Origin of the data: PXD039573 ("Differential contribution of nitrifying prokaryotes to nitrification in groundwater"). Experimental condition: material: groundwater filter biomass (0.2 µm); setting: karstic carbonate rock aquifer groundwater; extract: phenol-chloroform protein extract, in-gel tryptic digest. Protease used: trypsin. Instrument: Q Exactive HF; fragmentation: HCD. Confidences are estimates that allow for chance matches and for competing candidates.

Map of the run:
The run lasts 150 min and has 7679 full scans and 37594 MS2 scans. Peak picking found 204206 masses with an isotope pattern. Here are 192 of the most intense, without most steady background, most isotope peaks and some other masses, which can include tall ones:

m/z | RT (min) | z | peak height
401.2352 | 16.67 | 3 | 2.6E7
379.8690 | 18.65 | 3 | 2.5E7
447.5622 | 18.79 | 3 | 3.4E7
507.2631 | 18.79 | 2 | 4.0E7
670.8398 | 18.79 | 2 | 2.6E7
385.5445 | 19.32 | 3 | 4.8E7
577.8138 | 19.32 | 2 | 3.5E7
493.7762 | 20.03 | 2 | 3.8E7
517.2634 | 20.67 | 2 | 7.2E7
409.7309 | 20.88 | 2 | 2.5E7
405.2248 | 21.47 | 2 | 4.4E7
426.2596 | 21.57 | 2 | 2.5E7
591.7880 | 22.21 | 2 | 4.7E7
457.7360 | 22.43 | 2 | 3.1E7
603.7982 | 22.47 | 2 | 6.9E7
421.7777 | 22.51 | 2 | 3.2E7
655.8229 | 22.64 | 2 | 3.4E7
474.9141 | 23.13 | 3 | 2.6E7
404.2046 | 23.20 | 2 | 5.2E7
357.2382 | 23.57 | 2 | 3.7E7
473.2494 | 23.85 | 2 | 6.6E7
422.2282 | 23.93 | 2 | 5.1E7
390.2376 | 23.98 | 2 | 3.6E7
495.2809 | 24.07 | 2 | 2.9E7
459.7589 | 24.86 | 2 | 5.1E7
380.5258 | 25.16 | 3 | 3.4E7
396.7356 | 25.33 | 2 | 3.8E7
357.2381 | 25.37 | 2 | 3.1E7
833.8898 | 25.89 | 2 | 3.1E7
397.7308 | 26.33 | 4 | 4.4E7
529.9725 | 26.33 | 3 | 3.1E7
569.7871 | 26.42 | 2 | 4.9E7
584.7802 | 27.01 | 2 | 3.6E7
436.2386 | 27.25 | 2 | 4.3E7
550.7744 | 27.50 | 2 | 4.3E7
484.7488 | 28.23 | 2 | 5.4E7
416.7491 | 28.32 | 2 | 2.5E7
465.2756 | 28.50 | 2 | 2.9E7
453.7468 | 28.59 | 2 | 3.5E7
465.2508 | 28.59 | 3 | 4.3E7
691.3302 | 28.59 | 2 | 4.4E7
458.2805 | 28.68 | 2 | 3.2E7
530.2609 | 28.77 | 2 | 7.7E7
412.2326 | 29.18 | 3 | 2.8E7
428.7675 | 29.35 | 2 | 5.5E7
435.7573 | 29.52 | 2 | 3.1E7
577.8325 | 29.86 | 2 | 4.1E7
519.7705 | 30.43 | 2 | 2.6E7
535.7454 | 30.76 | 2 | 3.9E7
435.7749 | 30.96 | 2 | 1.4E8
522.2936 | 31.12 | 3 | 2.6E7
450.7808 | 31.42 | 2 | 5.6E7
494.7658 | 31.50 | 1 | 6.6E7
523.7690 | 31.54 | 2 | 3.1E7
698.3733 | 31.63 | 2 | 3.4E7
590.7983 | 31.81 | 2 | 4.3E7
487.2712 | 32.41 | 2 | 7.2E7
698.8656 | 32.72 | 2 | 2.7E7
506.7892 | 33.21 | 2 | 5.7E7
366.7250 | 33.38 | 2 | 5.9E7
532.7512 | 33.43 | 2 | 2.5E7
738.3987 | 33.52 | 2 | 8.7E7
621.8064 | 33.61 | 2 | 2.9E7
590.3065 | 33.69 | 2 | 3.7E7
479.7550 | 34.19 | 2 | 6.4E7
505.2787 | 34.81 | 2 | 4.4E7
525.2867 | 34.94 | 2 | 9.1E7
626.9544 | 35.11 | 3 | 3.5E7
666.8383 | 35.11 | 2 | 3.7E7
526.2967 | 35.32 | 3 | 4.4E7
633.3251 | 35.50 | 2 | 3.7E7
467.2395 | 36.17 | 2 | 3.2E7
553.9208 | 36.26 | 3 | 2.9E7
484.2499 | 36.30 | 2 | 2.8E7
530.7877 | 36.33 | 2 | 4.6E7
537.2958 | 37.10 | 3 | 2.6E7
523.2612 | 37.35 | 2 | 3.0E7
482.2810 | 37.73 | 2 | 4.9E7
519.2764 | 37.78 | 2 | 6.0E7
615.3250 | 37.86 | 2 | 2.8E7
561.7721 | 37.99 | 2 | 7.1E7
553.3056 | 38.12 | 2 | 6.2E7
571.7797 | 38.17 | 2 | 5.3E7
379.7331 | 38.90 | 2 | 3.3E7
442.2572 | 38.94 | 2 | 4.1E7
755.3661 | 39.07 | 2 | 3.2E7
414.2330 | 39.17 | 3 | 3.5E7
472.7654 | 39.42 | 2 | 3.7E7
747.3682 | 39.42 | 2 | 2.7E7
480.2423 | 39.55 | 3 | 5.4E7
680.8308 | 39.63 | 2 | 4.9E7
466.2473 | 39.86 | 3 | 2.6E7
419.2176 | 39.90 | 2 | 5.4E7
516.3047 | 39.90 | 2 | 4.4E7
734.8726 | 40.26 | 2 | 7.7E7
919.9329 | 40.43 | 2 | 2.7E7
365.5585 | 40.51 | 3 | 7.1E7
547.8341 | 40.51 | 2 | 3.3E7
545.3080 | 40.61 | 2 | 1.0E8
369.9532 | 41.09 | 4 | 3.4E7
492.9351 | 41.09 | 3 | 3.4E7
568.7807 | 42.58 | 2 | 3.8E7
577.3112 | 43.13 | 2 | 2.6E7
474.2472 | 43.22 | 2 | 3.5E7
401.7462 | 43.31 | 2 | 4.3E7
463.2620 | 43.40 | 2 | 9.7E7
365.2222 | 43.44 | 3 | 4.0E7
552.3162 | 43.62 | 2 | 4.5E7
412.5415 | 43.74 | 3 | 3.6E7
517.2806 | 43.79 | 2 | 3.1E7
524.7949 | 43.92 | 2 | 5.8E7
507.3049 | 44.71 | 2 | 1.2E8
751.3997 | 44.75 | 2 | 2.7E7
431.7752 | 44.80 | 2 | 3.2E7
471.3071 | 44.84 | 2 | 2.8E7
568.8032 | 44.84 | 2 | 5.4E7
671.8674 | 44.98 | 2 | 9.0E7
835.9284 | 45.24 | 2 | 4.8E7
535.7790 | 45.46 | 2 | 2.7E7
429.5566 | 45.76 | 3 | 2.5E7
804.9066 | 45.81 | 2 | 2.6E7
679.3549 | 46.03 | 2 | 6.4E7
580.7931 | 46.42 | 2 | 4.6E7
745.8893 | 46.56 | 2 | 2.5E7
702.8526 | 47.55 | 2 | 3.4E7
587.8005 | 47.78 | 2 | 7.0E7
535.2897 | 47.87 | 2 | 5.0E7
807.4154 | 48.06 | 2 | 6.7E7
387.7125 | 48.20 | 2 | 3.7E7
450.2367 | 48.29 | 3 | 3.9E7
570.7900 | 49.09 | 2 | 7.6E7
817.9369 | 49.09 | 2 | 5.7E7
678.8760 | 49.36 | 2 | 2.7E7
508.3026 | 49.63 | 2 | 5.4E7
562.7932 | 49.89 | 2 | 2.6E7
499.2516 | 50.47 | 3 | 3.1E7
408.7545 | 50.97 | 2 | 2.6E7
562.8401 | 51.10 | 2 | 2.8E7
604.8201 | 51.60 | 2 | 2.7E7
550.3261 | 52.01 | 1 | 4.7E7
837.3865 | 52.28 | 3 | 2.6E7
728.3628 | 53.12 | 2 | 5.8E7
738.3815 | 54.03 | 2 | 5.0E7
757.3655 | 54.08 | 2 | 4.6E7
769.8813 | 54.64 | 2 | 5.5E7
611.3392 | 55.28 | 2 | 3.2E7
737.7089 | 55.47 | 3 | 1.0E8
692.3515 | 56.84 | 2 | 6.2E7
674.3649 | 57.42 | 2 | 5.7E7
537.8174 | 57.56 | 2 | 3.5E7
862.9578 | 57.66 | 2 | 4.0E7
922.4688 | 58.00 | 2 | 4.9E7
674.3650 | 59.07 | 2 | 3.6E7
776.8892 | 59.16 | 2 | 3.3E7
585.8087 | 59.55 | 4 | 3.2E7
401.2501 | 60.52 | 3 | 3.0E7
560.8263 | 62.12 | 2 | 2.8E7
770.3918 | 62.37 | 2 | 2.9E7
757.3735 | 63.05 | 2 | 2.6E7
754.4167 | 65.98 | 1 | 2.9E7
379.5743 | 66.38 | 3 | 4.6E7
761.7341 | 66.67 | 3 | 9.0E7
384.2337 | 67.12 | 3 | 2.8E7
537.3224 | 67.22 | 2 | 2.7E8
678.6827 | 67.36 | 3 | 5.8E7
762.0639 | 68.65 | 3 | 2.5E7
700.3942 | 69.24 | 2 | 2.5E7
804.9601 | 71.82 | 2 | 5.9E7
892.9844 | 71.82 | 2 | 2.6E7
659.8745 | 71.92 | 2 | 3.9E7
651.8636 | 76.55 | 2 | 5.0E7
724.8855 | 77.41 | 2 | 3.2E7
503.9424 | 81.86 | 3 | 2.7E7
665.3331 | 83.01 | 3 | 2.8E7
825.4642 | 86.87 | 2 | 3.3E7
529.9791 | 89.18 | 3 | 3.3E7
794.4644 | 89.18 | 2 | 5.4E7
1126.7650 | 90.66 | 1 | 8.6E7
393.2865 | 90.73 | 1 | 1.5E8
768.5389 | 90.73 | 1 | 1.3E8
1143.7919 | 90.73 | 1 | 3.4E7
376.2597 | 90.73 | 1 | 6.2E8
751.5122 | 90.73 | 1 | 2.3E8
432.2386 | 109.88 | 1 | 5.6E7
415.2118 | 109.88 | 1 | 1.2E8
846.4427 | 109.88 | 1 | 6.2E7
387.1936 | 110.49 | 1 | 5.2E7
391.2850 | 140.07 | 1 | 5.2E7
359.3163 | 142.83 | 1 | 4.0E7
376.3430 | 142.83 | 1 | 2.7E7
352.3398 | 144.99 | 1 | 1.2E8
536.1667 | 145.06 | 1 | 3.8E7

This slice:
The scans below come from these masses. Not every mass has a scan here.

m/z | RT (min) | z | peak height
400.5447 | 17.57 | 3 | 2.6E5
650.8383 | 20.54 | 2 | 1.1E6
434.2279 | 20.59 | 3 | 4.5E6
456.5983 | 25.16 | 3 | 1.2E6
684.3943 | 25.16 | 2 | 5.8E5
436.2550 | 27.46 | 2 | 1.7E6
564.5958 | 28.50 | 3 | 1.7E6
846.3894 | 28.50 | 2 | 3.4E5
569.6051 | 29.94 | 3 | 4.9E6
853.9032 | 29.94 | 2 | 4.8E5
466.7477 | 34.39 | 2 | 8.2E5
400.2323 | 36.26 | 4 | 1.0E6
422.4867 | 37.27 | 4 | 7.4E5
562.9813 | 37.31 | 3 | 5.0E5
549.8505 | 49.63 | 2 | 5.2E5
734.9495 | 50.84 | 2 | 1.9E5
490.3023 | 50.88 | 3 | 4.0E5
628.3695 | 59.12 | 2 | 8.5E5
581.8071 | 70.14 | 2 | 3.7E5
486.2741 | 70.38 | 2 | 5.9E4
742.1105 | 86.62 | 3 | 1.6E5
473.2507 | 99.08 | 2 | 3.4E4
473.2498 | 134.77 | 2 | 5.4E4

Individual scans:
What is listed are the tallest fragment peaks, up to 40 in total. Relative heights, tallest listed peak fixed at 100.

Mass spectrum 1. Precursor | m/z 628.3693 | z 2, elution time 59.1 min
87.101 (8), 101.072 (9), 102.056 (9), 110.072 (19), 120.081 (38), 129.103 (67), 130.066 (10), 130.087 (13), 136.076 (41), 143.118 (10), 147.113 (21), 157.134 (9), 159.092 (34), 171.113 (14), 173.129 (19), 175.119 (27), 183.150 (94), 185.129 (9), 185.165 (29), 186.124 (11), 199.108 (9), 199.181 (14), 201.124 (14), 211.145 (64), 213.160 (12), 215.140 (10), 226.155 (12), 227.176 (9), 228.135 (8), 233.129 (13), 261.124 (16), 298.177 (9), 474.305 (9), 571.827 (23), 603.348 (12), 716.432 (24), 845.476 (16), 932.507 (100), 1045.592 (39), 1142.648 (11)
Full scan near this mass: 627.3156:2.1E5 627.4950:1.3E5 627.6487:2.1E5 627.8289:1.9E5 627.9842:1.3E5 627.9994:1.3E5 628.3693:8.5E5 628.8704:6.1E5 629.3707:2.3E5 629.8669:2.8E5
Assigned peaks: no ion series assigned
Likeliest peptide: unknown

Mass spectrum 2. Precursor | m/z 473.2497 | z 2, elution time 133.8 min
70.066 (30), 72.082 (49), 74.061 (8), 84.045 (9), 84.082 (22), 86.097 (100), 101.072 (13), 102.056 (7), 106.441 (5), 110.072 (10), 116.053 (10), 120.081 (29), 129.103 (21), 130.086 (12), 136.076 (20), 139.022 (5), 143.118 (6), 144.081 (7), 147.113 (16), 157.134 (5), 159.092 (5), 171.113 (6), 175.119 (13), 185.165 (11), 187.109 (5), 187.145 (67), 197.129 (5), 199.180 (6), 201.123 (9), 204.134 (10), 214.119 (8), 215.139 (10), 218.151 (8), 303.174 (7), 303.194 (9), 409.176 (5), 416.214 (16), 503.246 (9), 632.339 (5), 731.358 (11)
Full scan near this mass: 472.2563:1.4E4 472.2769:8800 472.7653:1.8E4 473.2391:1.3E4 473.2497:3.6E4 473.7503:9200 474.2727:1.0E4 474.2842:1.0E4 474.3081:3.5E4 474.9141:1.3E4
Assigned peaks: 147.113 is y1; 204.134 is y2; 416.214 is y4; 503.246 is y5; 731.358 is y7; 215.139 is b2; 129.103 is y1-H2O; 130.086 is y1-NH3; 187.109 is y2-NH3; 197.129 is b2-H2O; 74.061 is a1; 187.145 is a2; 201.123 is internal IS; 70.066 is imm P; 84.082 is imm K-NH3; 86.097 is imm L/I
Likeliest peptide: TLDISPDGK
P(correct): 0.99

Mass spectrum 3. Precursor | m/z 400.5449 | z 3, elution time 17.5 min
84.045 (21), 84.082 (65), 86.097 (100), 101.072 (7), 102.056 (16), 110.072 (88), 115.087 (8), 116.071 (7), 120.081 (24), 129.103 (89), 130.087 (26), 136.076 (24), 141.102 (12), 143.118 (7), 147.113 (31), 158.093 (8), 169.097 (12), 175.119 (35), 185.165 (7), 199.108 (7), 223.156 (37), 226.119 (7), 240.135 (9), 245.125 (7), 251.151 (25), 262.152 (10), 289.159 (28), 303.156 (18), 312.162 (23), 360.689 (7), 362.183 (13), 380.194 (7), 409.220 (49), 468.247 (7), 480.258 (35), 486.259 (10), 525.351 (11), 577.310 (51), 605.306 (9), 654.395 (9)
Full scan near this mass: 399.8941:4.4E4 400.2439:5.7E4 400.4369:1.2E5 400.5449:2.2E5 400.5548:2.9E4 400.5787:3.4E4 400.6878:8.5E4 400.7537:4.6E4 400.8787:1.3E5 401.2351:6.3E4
Assigned peaks: 175.119 is y1; 262.152 is y2; 409.220 is y3; 480.258 is y4; 577.310 is y5; 289.159 is y5 2+; 251.151 is b2; 380.194 is b3; 312.162 is b5 2+; 360.689 is b6 2+; 158.093 is y1-NH3; 245.125 is y2-NH3; 362.183 is b3-H2O; 605.306 is b5-H2O; 303.156 is b5-H2O 2+; 223.156 is a2; 141.102 is internal PA-CO; 169.097 is internal PA; 486.259 is internal IEKD; 84.045 is imm E-H2O; 84.082 is imm K-NH3; 86.097 is imm L/I; 102.056 is imm E; 110.072 is imm H; 120.081 is imm F
Likeliest peptide: HIEKDPAFSR
P(correct): 0.99

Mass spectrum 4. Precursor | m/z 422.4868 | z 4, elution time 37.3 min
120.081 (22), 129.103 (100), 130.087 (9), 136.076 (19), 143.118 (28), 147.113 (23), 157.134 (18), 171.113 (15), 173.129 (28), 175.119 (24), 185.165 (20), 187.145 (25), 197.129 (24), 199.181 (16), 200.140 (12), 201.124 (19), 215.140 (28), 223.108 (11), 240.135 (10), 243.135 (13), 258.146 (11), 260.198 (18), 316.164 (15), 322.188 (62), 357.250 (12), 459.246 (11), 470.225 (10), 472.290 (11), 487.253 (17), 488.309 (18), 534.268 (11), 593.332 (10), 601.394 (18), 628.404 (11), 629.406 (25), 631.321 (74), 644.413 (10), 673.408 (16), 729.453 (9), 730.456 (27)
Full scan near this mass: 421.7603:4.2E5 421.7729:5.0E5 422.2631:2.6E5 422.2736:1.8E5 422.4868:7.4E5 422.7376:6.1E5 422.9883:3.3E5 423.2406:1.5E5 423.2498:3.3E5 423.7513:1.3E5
Assigned peaks: 175.119 is y1; 322.188 is y2; 534.268 is y4; 631.321 is y5; 316.164 is y5 2+; 459.246 is y8 2+; 258.146 is b2; 487.253 is b4; 240.135 is b2-H2O; 470.225 is b4-NH3; 120.081 is imm F
Likeliest peptide: KETQLGISAKPPDFR
P(correct): 0.99

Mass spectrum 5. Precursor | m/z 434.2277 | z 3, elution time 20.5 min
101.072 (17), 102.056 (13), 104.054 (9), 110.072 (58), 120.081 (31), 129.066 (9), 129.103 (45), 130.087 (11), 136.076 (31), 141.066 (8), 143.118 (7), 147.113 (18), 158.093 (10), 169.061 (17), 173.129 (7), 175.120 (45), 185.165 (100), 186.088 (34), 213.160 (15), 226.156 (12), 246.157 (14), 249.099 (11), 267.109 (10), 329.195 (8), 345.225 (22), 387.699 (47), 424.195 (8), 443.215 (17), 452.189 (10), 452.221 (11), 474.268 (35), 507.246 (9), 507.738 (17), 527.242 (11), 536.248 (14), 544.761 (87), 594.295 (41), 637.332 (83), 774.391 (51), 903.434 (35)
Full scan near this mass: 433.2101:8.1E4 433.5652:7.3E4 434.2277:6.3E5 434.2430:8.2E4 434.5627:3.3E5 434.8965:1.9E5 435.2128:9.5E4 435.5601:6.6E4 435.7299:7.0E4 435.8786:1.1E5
Assigned peaks: 175.120 is y1; 246.157 is y2; 345.225 is y3; 474.268 is y4; 637.332 is y5; 774.391 is y6; 387.699 is y6 2+; 903.434 is y7; 452.221 is y7 2+; 544.761 is y9 2+; 594.295 is y10 2+; 213.160 is b2; 158.093 is y1-NH3; 443.215 is y7-H2O 2+; 507.246 is y8-H2O 2+; 507.738 is y8-NH3 2+; 536.248 is y9-NH3 2+; 185.165 is a2; 186.088 is internal GQ; 249.099 is internal EH-H2O; 267.109 is internal EH; 452.189 is internal GQEH; 101.072 is imm Q; 102.056 is imm E; 110.072 is imm H; 136.076 is imm Y
Likeliest peptide: IVGQEHYEVAR
P(correct): 0.99

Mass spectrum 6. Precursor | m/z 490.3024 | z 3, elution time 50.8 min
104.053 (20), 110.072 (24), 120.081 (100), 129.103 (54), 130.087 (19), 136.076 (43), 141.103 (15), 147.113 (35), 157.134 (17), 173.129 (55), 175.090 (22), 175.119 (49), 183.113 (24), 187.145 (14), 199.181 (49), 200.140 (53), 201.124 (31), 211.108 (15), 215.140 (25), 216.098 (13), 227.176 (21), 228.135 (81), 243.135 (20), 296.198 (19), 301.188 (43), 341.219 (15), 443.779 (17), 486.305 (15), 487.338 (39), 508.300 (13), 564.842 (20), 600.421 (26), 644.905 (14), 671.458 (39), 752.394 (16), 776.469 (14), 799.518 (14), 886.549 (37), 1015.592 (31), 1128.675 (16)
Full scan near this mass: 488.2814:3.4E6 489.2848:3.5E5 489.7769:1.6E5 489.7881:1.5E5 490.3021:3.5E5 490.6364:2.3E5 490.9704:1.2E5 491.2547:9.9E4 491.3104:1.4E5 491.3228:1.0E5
Assigned peaks: 175.119 is y1; 487.338 is y4; 600.421 is y5; 671.458 is y6; 799.518 is y7; 886.549 is y8; 443.779 is y8 2+; 1015.592 is y9; 508.300 is y9 2+; 1128.675 is y10; 564.842 is y10 2+; 228.135 is b2; 341.219 is b3; 211.108 is b2-NH3; 200.140 is a2
Likeliest peptide: INILESQAIALKR
P(correct): 0.99

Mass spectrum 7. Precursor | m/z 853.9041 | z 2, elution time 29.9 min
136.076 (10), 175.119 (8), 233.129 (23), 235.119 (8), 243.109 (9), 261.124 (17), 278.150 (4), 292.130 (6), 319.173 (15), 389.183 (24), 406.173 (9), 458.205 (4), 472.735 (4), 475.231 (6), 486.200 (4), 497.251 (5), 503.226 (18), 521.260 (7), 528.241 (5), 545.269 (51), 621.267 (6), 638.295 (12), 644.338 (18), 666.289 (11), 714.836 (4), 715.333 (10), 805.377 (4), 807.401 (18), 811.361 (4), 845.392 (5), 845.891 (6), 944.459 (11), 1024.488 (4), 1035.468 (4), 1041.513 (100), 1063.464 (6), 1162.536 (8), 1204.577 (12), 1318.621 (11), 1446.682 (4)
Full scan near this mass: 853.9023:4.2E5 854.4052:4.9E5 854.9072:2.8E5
Assigned peaks: 175.119 is y1; 319.173 is y3; 545.269 is y5; 644.338 is y6; 807.401 is y7; 944.459 is y8; 472.735 is y8 2+; 1041.513 is y9; 521.260 is y9 2+; 1204.577 is y10; 1318.621 is y11; 1446.682 is y12; 805.377 is y13 2+; 261.124 is b2; 389.183 is b3; 503.226 is b4; 666.289 is b5; 1063.464 is b8; 1162.536 is b9; 528.241 is y5-NH3; 1024.488 is y9-NH3; 714.836 is y12-H2O 2+; 715.333 is y12-NH3 2+; 486.200 is b4-NH3; 233.129 is a2; 475.231 is a4; 638.295 is a5; 1035.468 is a8; 845.392 is prec-NH3 2+; 235.119 is internal PH; 243.109 is internal QN; 292.130 is internal YQ; 406.173 is internal YQN; 497.251 is internal PHYV; 136.076 is imm Y; 845.891 is prec-NH3 2+ M+1
Likeliest peptide: PYQNYPHYVPEGSR
P(correct): 0.99

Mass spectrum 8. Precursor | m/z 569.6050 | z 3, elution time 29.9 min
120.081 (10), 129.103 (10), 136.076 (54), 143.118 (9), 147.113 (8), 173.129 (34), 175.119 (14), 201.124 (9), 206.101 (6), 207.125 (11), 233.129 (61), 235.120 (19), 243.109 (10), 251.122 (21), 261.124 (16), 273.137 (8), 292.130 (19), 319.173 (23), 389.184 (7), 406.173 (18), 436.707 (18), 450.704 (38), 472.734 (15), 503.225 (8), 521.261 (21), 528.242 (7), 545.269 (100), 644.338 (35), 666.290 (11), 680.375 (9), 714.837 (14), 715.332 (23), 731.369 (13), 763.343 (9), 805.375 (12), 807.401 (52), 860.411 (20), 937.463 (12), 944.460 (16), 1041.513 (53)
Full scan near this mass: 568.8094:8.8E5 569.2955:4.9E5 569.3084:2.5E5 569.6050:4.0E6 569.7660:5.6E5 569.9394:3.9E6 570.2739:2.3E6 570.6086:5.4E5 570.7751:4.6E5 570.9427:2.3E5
Same neutral mass as scan 7, in a different charge state and at about the same time. Recurring here: scan 7's y5, y6, y7, y8, y8 2+, y9, y9 2+ and y13 2+.
Assigned peaks: 175.119 is y1; 319.173 is y3; 545.269 is y5; 273.137 is y5 2+; 644.338 is y6; 807.401 is y7; 944.460 is y8; 472.734 is y8 2+; 1041.513 is y9; 521.261 is y9 2+; 805.375 is y13 2+; 261.124 is b2; 389.184 is b3; 503.225 is b4; 666.290 is b5; 763.343 is b6; 450.704 is b7 2+; 528.242 is y5-NH3; 714.837 is y12-H2O 2+; 715.332 is y12-NH3 2+; 233.129 is a2; 207.125 is internal PH-CO; 235.120 is internal PH; 243.109 is internal QN; 292.130 is internal YQ; 406.173 is internal YQN; 136.076 is imm Y
Likeliest peptide: PYQNYPHYVPEGSR
P(correct): 0.99

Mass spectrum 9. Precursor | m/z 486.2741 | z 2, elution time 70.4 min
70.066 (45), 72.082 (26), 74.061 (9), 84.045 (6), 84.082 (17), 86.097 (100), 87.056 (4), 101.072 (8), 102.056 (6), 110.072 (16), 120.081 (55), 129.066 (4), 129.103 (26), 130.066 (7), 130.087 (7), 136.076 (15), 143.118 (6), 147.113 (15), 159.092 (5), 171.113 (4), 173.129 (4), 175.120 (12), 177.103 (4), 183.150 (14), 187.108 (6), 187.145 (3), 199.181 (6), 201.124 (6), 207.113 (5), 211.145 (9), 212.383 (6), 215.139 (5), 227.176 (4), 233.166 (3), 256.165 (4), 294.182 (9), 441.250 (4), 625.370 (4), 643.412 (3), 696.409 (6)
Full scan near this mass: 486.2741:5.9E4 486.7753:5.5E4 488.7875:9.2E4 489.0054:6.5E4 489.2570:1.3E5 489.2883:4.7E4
Assigned peaks: 147.113 is y1; 294.182 is y2; 441.250 is y3; 625.370 is y5; 696.409 is y6; 129.066 is b2; 129.103 is y1-H2O; 130.087 is y1-NH3; 101.072 is a2; 256.165 is internal AAL; 84.082 is imm K-NH3; 86.097 is imm L/I; 120.081 is imm F
Likeliest peptide: AGFAALFFK
P(correct): 0.95

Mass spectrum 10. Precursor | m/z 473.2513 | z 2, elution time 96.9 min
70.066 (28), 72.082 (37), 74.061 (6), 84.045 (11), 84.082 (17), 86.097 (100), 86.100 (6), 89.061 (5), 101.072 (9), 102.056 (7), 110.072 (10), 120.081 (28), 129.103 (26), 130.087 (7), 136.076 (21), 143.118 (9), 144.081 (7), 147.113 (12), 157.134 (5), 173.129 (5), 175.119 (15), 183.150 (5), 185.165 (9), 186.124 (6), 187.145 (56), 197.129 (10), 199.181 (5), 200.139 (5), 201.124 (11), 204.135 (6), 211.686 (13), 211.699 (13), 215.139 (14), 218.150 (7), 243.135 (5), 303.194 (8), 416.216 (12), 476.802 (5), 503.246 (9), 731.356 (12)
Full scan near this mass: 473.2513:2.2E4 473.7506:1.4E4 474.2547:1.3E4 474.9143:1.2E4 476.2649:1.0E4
The same precursor as scan 2, but 37 min earlier. The peaks in common include that scan's b2, y1, y2, y4, y5 and y7.
Assigned peaks: 147.113 is y1; 204.135 is y2; 416.216 is y4; 503.246 is y5; 731.356 is y7; 215.139 is b2; 129.103 is y1-H2O; 130.087 is y1-NH3; 186.124 is y2-H2O; 197.129 is b2-H2O; 74.061 is a1; 187.145 is a2; 173.129 is internal IS-CO; 201.124 is internal IS; 70.066 is imm P; 84.082 is imm K-NH3; 86.097 is imm L/I
Likeliest peptide: TLDISPDGK
P(correct): 0.98

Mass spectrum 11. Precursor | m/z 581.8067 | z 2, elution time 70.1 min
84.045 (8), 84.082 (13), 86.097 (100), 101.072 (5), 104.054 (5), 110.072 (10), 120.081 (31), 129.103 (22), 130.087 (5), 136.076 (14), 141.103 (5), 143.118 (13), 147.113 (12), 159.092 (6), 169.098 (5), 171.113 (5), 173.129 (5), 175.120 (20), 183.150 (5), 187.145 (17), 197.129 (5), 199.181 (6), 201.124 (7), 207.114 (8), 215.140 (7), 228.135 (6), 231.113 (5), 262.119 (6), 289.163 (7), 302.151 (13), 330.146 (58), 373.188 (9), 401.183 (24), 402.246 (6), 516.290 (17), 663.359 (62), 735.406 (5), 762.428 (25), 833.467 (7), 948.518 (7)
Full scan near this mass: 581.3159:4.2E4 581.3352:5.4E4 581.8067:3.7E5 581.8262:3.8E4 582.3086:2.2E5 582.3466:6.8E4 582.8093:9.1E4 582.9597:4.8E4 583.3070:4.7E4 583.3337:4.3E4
Assigned peaks: 175.120 is y1; 289.163 is y2; 402.246 is y3; 516.290 is y4; 663.359 is y5; 762.428 is y6; 833.467 is y7; 330.146 is b3; 401.183 is b4; 84.045 is a1; 231.113 is a2; 302.151 is a3; 373.188 is a4; 143.118 is internal AV-CO; 171.113 is internal AV; 228.135 is internal NI; 262.119 is internal FN; 86.097 is imm L/I; 101.072 is imm Q; 120.081 is imm F
Likeliest peptide: (pyro)-QFAAVFNINR
P(correct): 0.99

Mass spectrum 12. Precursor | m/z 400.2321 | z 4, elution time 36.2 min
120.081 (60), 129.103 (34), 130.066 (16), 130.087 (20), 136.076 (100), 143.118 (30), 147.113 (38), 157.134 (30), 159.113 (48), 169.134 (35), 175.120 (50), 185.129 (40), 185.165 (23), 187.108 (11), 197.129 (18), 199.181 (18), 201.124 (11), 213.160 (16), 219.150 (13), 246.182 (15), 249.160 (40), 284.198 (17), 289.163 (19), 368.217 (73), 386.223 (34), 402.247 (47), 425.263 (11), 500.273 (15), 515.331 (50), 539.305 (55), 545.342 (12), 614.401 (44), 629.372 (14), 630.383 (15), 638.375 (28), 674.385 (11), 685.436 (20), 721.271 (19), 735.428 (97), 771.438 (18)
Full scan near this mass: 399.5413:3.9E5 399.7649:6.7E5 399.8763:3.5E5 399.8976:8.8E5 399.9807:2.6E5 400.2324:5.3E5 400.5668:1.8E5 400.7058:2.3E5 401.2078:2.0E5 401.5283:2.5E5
Assigned peaks: 175.120 is y1; 545.342 is y4; 674.385 is y5; 771.438 is y6; 386.223 is y6 2+; 500.273 is b4
Likeliest peptide: KEELIVNPEEIKR isolated at M+1
P(correct): 0.90

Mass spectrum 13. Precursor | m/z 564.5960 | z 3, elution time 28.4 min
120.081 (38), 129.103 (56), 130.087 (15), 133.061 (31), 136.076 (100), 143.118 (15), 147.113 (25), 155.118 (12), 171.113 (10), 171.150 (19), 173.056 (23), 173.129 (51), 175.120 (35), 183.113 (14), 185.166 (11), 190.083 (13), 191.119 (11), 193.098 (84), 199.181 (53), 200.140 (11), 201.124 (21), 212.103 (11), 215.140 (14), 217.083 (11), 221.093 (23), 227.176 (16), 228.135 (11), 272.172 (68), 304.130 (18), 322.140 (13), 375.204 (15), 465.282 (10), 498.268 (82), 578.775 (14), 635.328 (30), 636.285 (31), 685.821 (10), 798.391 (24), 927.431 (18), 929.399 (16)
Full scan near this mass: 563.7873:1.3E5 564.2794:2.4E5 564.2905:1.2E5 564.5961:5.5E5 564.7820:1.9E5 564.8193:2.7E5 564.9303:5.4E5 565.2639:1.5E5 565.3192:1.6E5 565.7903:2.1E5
Assigned peaks: 175.120 is y1; 272.172 is y2; 498.268 is y4; 635.328 is y5; 798.391 is y6; 927.431 is y7; 136.076 is imm Y
Likeliest peptide: GM(ox)TSDKQEYHPEPR isolated at M+1
P(correct): 0.80

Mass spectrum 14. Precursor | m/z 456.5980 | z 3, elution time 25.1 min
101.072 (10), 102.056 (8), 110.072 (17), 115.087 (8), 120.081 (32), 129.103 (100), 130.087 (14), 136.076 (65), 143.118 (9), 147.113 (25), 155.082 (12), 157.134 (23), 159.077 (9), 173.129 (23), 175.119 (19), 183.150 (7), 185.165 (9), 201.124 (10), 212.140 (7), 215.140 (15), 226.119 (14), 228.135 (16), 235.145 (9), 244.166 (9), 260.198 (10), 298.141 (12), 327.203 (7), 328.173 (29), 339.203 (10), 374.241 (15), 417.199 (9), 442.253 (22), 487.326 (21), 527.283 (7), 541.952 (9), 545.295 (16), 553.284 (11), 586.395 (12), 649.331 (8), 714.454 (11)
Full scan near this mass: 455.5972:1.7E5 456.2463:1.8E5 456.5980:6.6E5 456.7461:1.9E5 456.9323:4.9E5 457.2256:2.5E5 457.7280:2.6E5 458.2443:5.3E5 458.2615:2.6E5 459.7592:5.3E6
Assigned peaks: 147.113 is y1; 260.198 is y2; 374.241 is y3; 487.326 is y4; 244.166 is y4 2+; 586.395 is y5; 714.454 is y7; 328.173 is b3; 553.284 is b5; 129.103 is y1-H2O; 130.087 is y1-NH3; 228.135 is internal GAV; 327.203 is internal VIN; 101.072 is imm Q
Likeliest peptide: GRNPQTGAVINIK
P(correct): 0.99

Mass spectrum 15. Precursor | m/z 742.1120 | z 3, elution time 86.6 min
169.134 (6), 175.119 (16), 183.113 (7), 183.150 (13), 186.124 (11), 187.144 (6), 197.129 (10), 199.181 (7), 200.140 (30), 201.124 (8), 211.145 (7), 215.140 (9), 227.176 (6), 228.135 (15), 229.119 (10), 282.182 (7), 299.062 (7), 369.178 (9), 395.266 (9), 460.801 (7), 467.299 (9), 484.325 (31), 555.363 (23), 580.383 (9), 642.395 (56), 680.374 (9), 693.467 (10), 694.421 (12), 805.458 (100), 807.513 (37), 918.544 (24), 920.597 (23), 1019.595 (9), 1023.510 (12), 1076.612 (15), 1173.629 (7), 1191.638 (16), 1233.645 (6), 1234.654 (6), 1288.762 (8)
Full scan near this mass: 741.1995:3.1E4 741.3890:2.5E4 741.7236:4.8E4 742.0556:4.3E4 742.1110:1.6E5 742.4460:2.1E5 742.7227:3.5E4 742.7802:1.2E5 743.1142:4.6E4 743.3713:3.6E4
Assigned peaks: 175.119 is y1; 484.325 is y4; 555.363 is y5; 642.395 is y6; 805.458 is y7; 918.544 is y8; 1019.595 is y9; 1076.612 is y10; 1191.638 is y11; 228.135 is b2; 694.421 is b7; 807.513 is b8; 920.597 is b9; 460.801 is b9 2+; 467.299 is y4-NH3; 1173.629 is y11-H2O; 1288.762 is b13-H2O; 200.140 is a2; 169.134 is internal PV-CO; 183.150 is internal PL-CO; 186.124 is internal GK; 187.144 is internal TL-CO; 197.129 is internal PV; 199.181 is internal II-CO; 201.124 is internal LD-CO; 211.145 is internal PL; 215.140 is internal TL; 227.176 is internal II; 229.119 is internal LD; 282.182 is internal PLA; 395.266 is internal PLAI
Likeliest peptide: NIGKPLAIILDGTLYSAPVIR
P(correct): 0.99

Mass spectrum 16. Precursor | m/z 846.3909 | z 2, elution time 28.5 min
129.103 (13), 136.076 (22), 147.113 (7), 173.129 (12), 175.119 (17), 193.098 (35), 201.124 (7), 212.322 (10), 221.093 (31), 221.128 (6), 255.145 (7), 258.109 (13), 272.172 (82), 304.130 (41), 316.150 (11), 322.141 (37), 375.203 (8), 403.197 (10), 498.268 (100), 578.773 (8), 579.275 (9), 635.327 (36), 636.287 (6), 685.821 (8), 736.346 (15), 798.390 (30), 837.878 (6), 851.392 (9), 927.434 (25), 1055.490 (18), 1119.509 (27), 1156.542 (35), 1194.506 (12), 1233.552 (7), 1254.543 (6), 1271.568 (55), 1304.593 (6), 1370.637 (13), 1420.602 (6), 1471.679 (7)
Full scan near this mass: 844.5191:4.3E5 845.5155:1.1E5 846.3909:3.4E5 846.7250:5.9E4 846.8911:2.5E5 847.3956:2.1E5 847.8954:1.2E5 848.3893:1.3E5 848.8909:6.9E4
Assigned peaks: 175.119 is y1; 272.172 is y2; 498.268 is y4; 635.327 is y5; 798.390 is y6; 927.434 is y7; 1055.490 is y8; 255.145 is y2-NH3; 258.109 is internal QE; 136.076 is imm Y
Likeliest peptide: GM(ox)TSDKQEYHPEPR isolated at M+1
P(correct): 0.90

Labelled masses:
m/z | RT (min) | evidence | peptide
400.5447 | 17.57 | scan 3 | HIEKDPAFSR
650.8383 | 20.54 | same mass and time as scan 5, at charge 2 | IVGQEHYEVAR
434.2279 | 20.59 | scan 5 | IVGQEHYEVAR
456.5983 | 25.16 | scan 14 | GRNPQTGAVINIK
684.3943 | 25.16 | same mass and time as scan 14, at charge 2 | GRNPQTGAVINIK
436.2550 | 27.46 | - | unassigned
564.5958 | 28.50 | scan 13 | GM(ox)TSDKQEYHPEPR isolated at M+1 (uncertain)
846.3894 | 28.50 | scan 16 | GM(ox)TSDKQEYHPEPR isolated at M+1
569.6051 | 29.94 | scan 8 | PYQNYPHYVPEGSR
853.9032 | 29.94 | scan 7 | PYQNYPHYVPEGSR
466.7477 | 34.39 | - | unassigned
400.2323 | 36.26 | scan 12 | KEELIVNPEEIKR isolated at M+1
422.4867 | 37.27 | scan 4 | KETQLGISAKPPDFR
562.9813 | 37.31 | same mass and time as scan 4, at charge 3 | KETQLGISAKPPDFR
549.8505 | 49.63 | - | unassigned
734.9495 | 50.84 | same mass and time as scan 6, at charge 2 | INILESQAIALKR
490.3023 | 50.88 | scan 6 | INILESQAIALKR
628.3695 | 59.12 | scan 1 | unassigned
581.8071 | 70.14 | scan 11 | (pyro)-QFAAVFNINR
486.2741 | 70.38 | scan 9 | AGFAALFFK
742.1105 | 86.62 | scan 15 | NIGKPLAIILDGTLYSAPVIR
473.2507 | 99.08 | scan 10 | TLDISPDGK
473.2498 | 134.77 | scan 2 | TLDISPDGK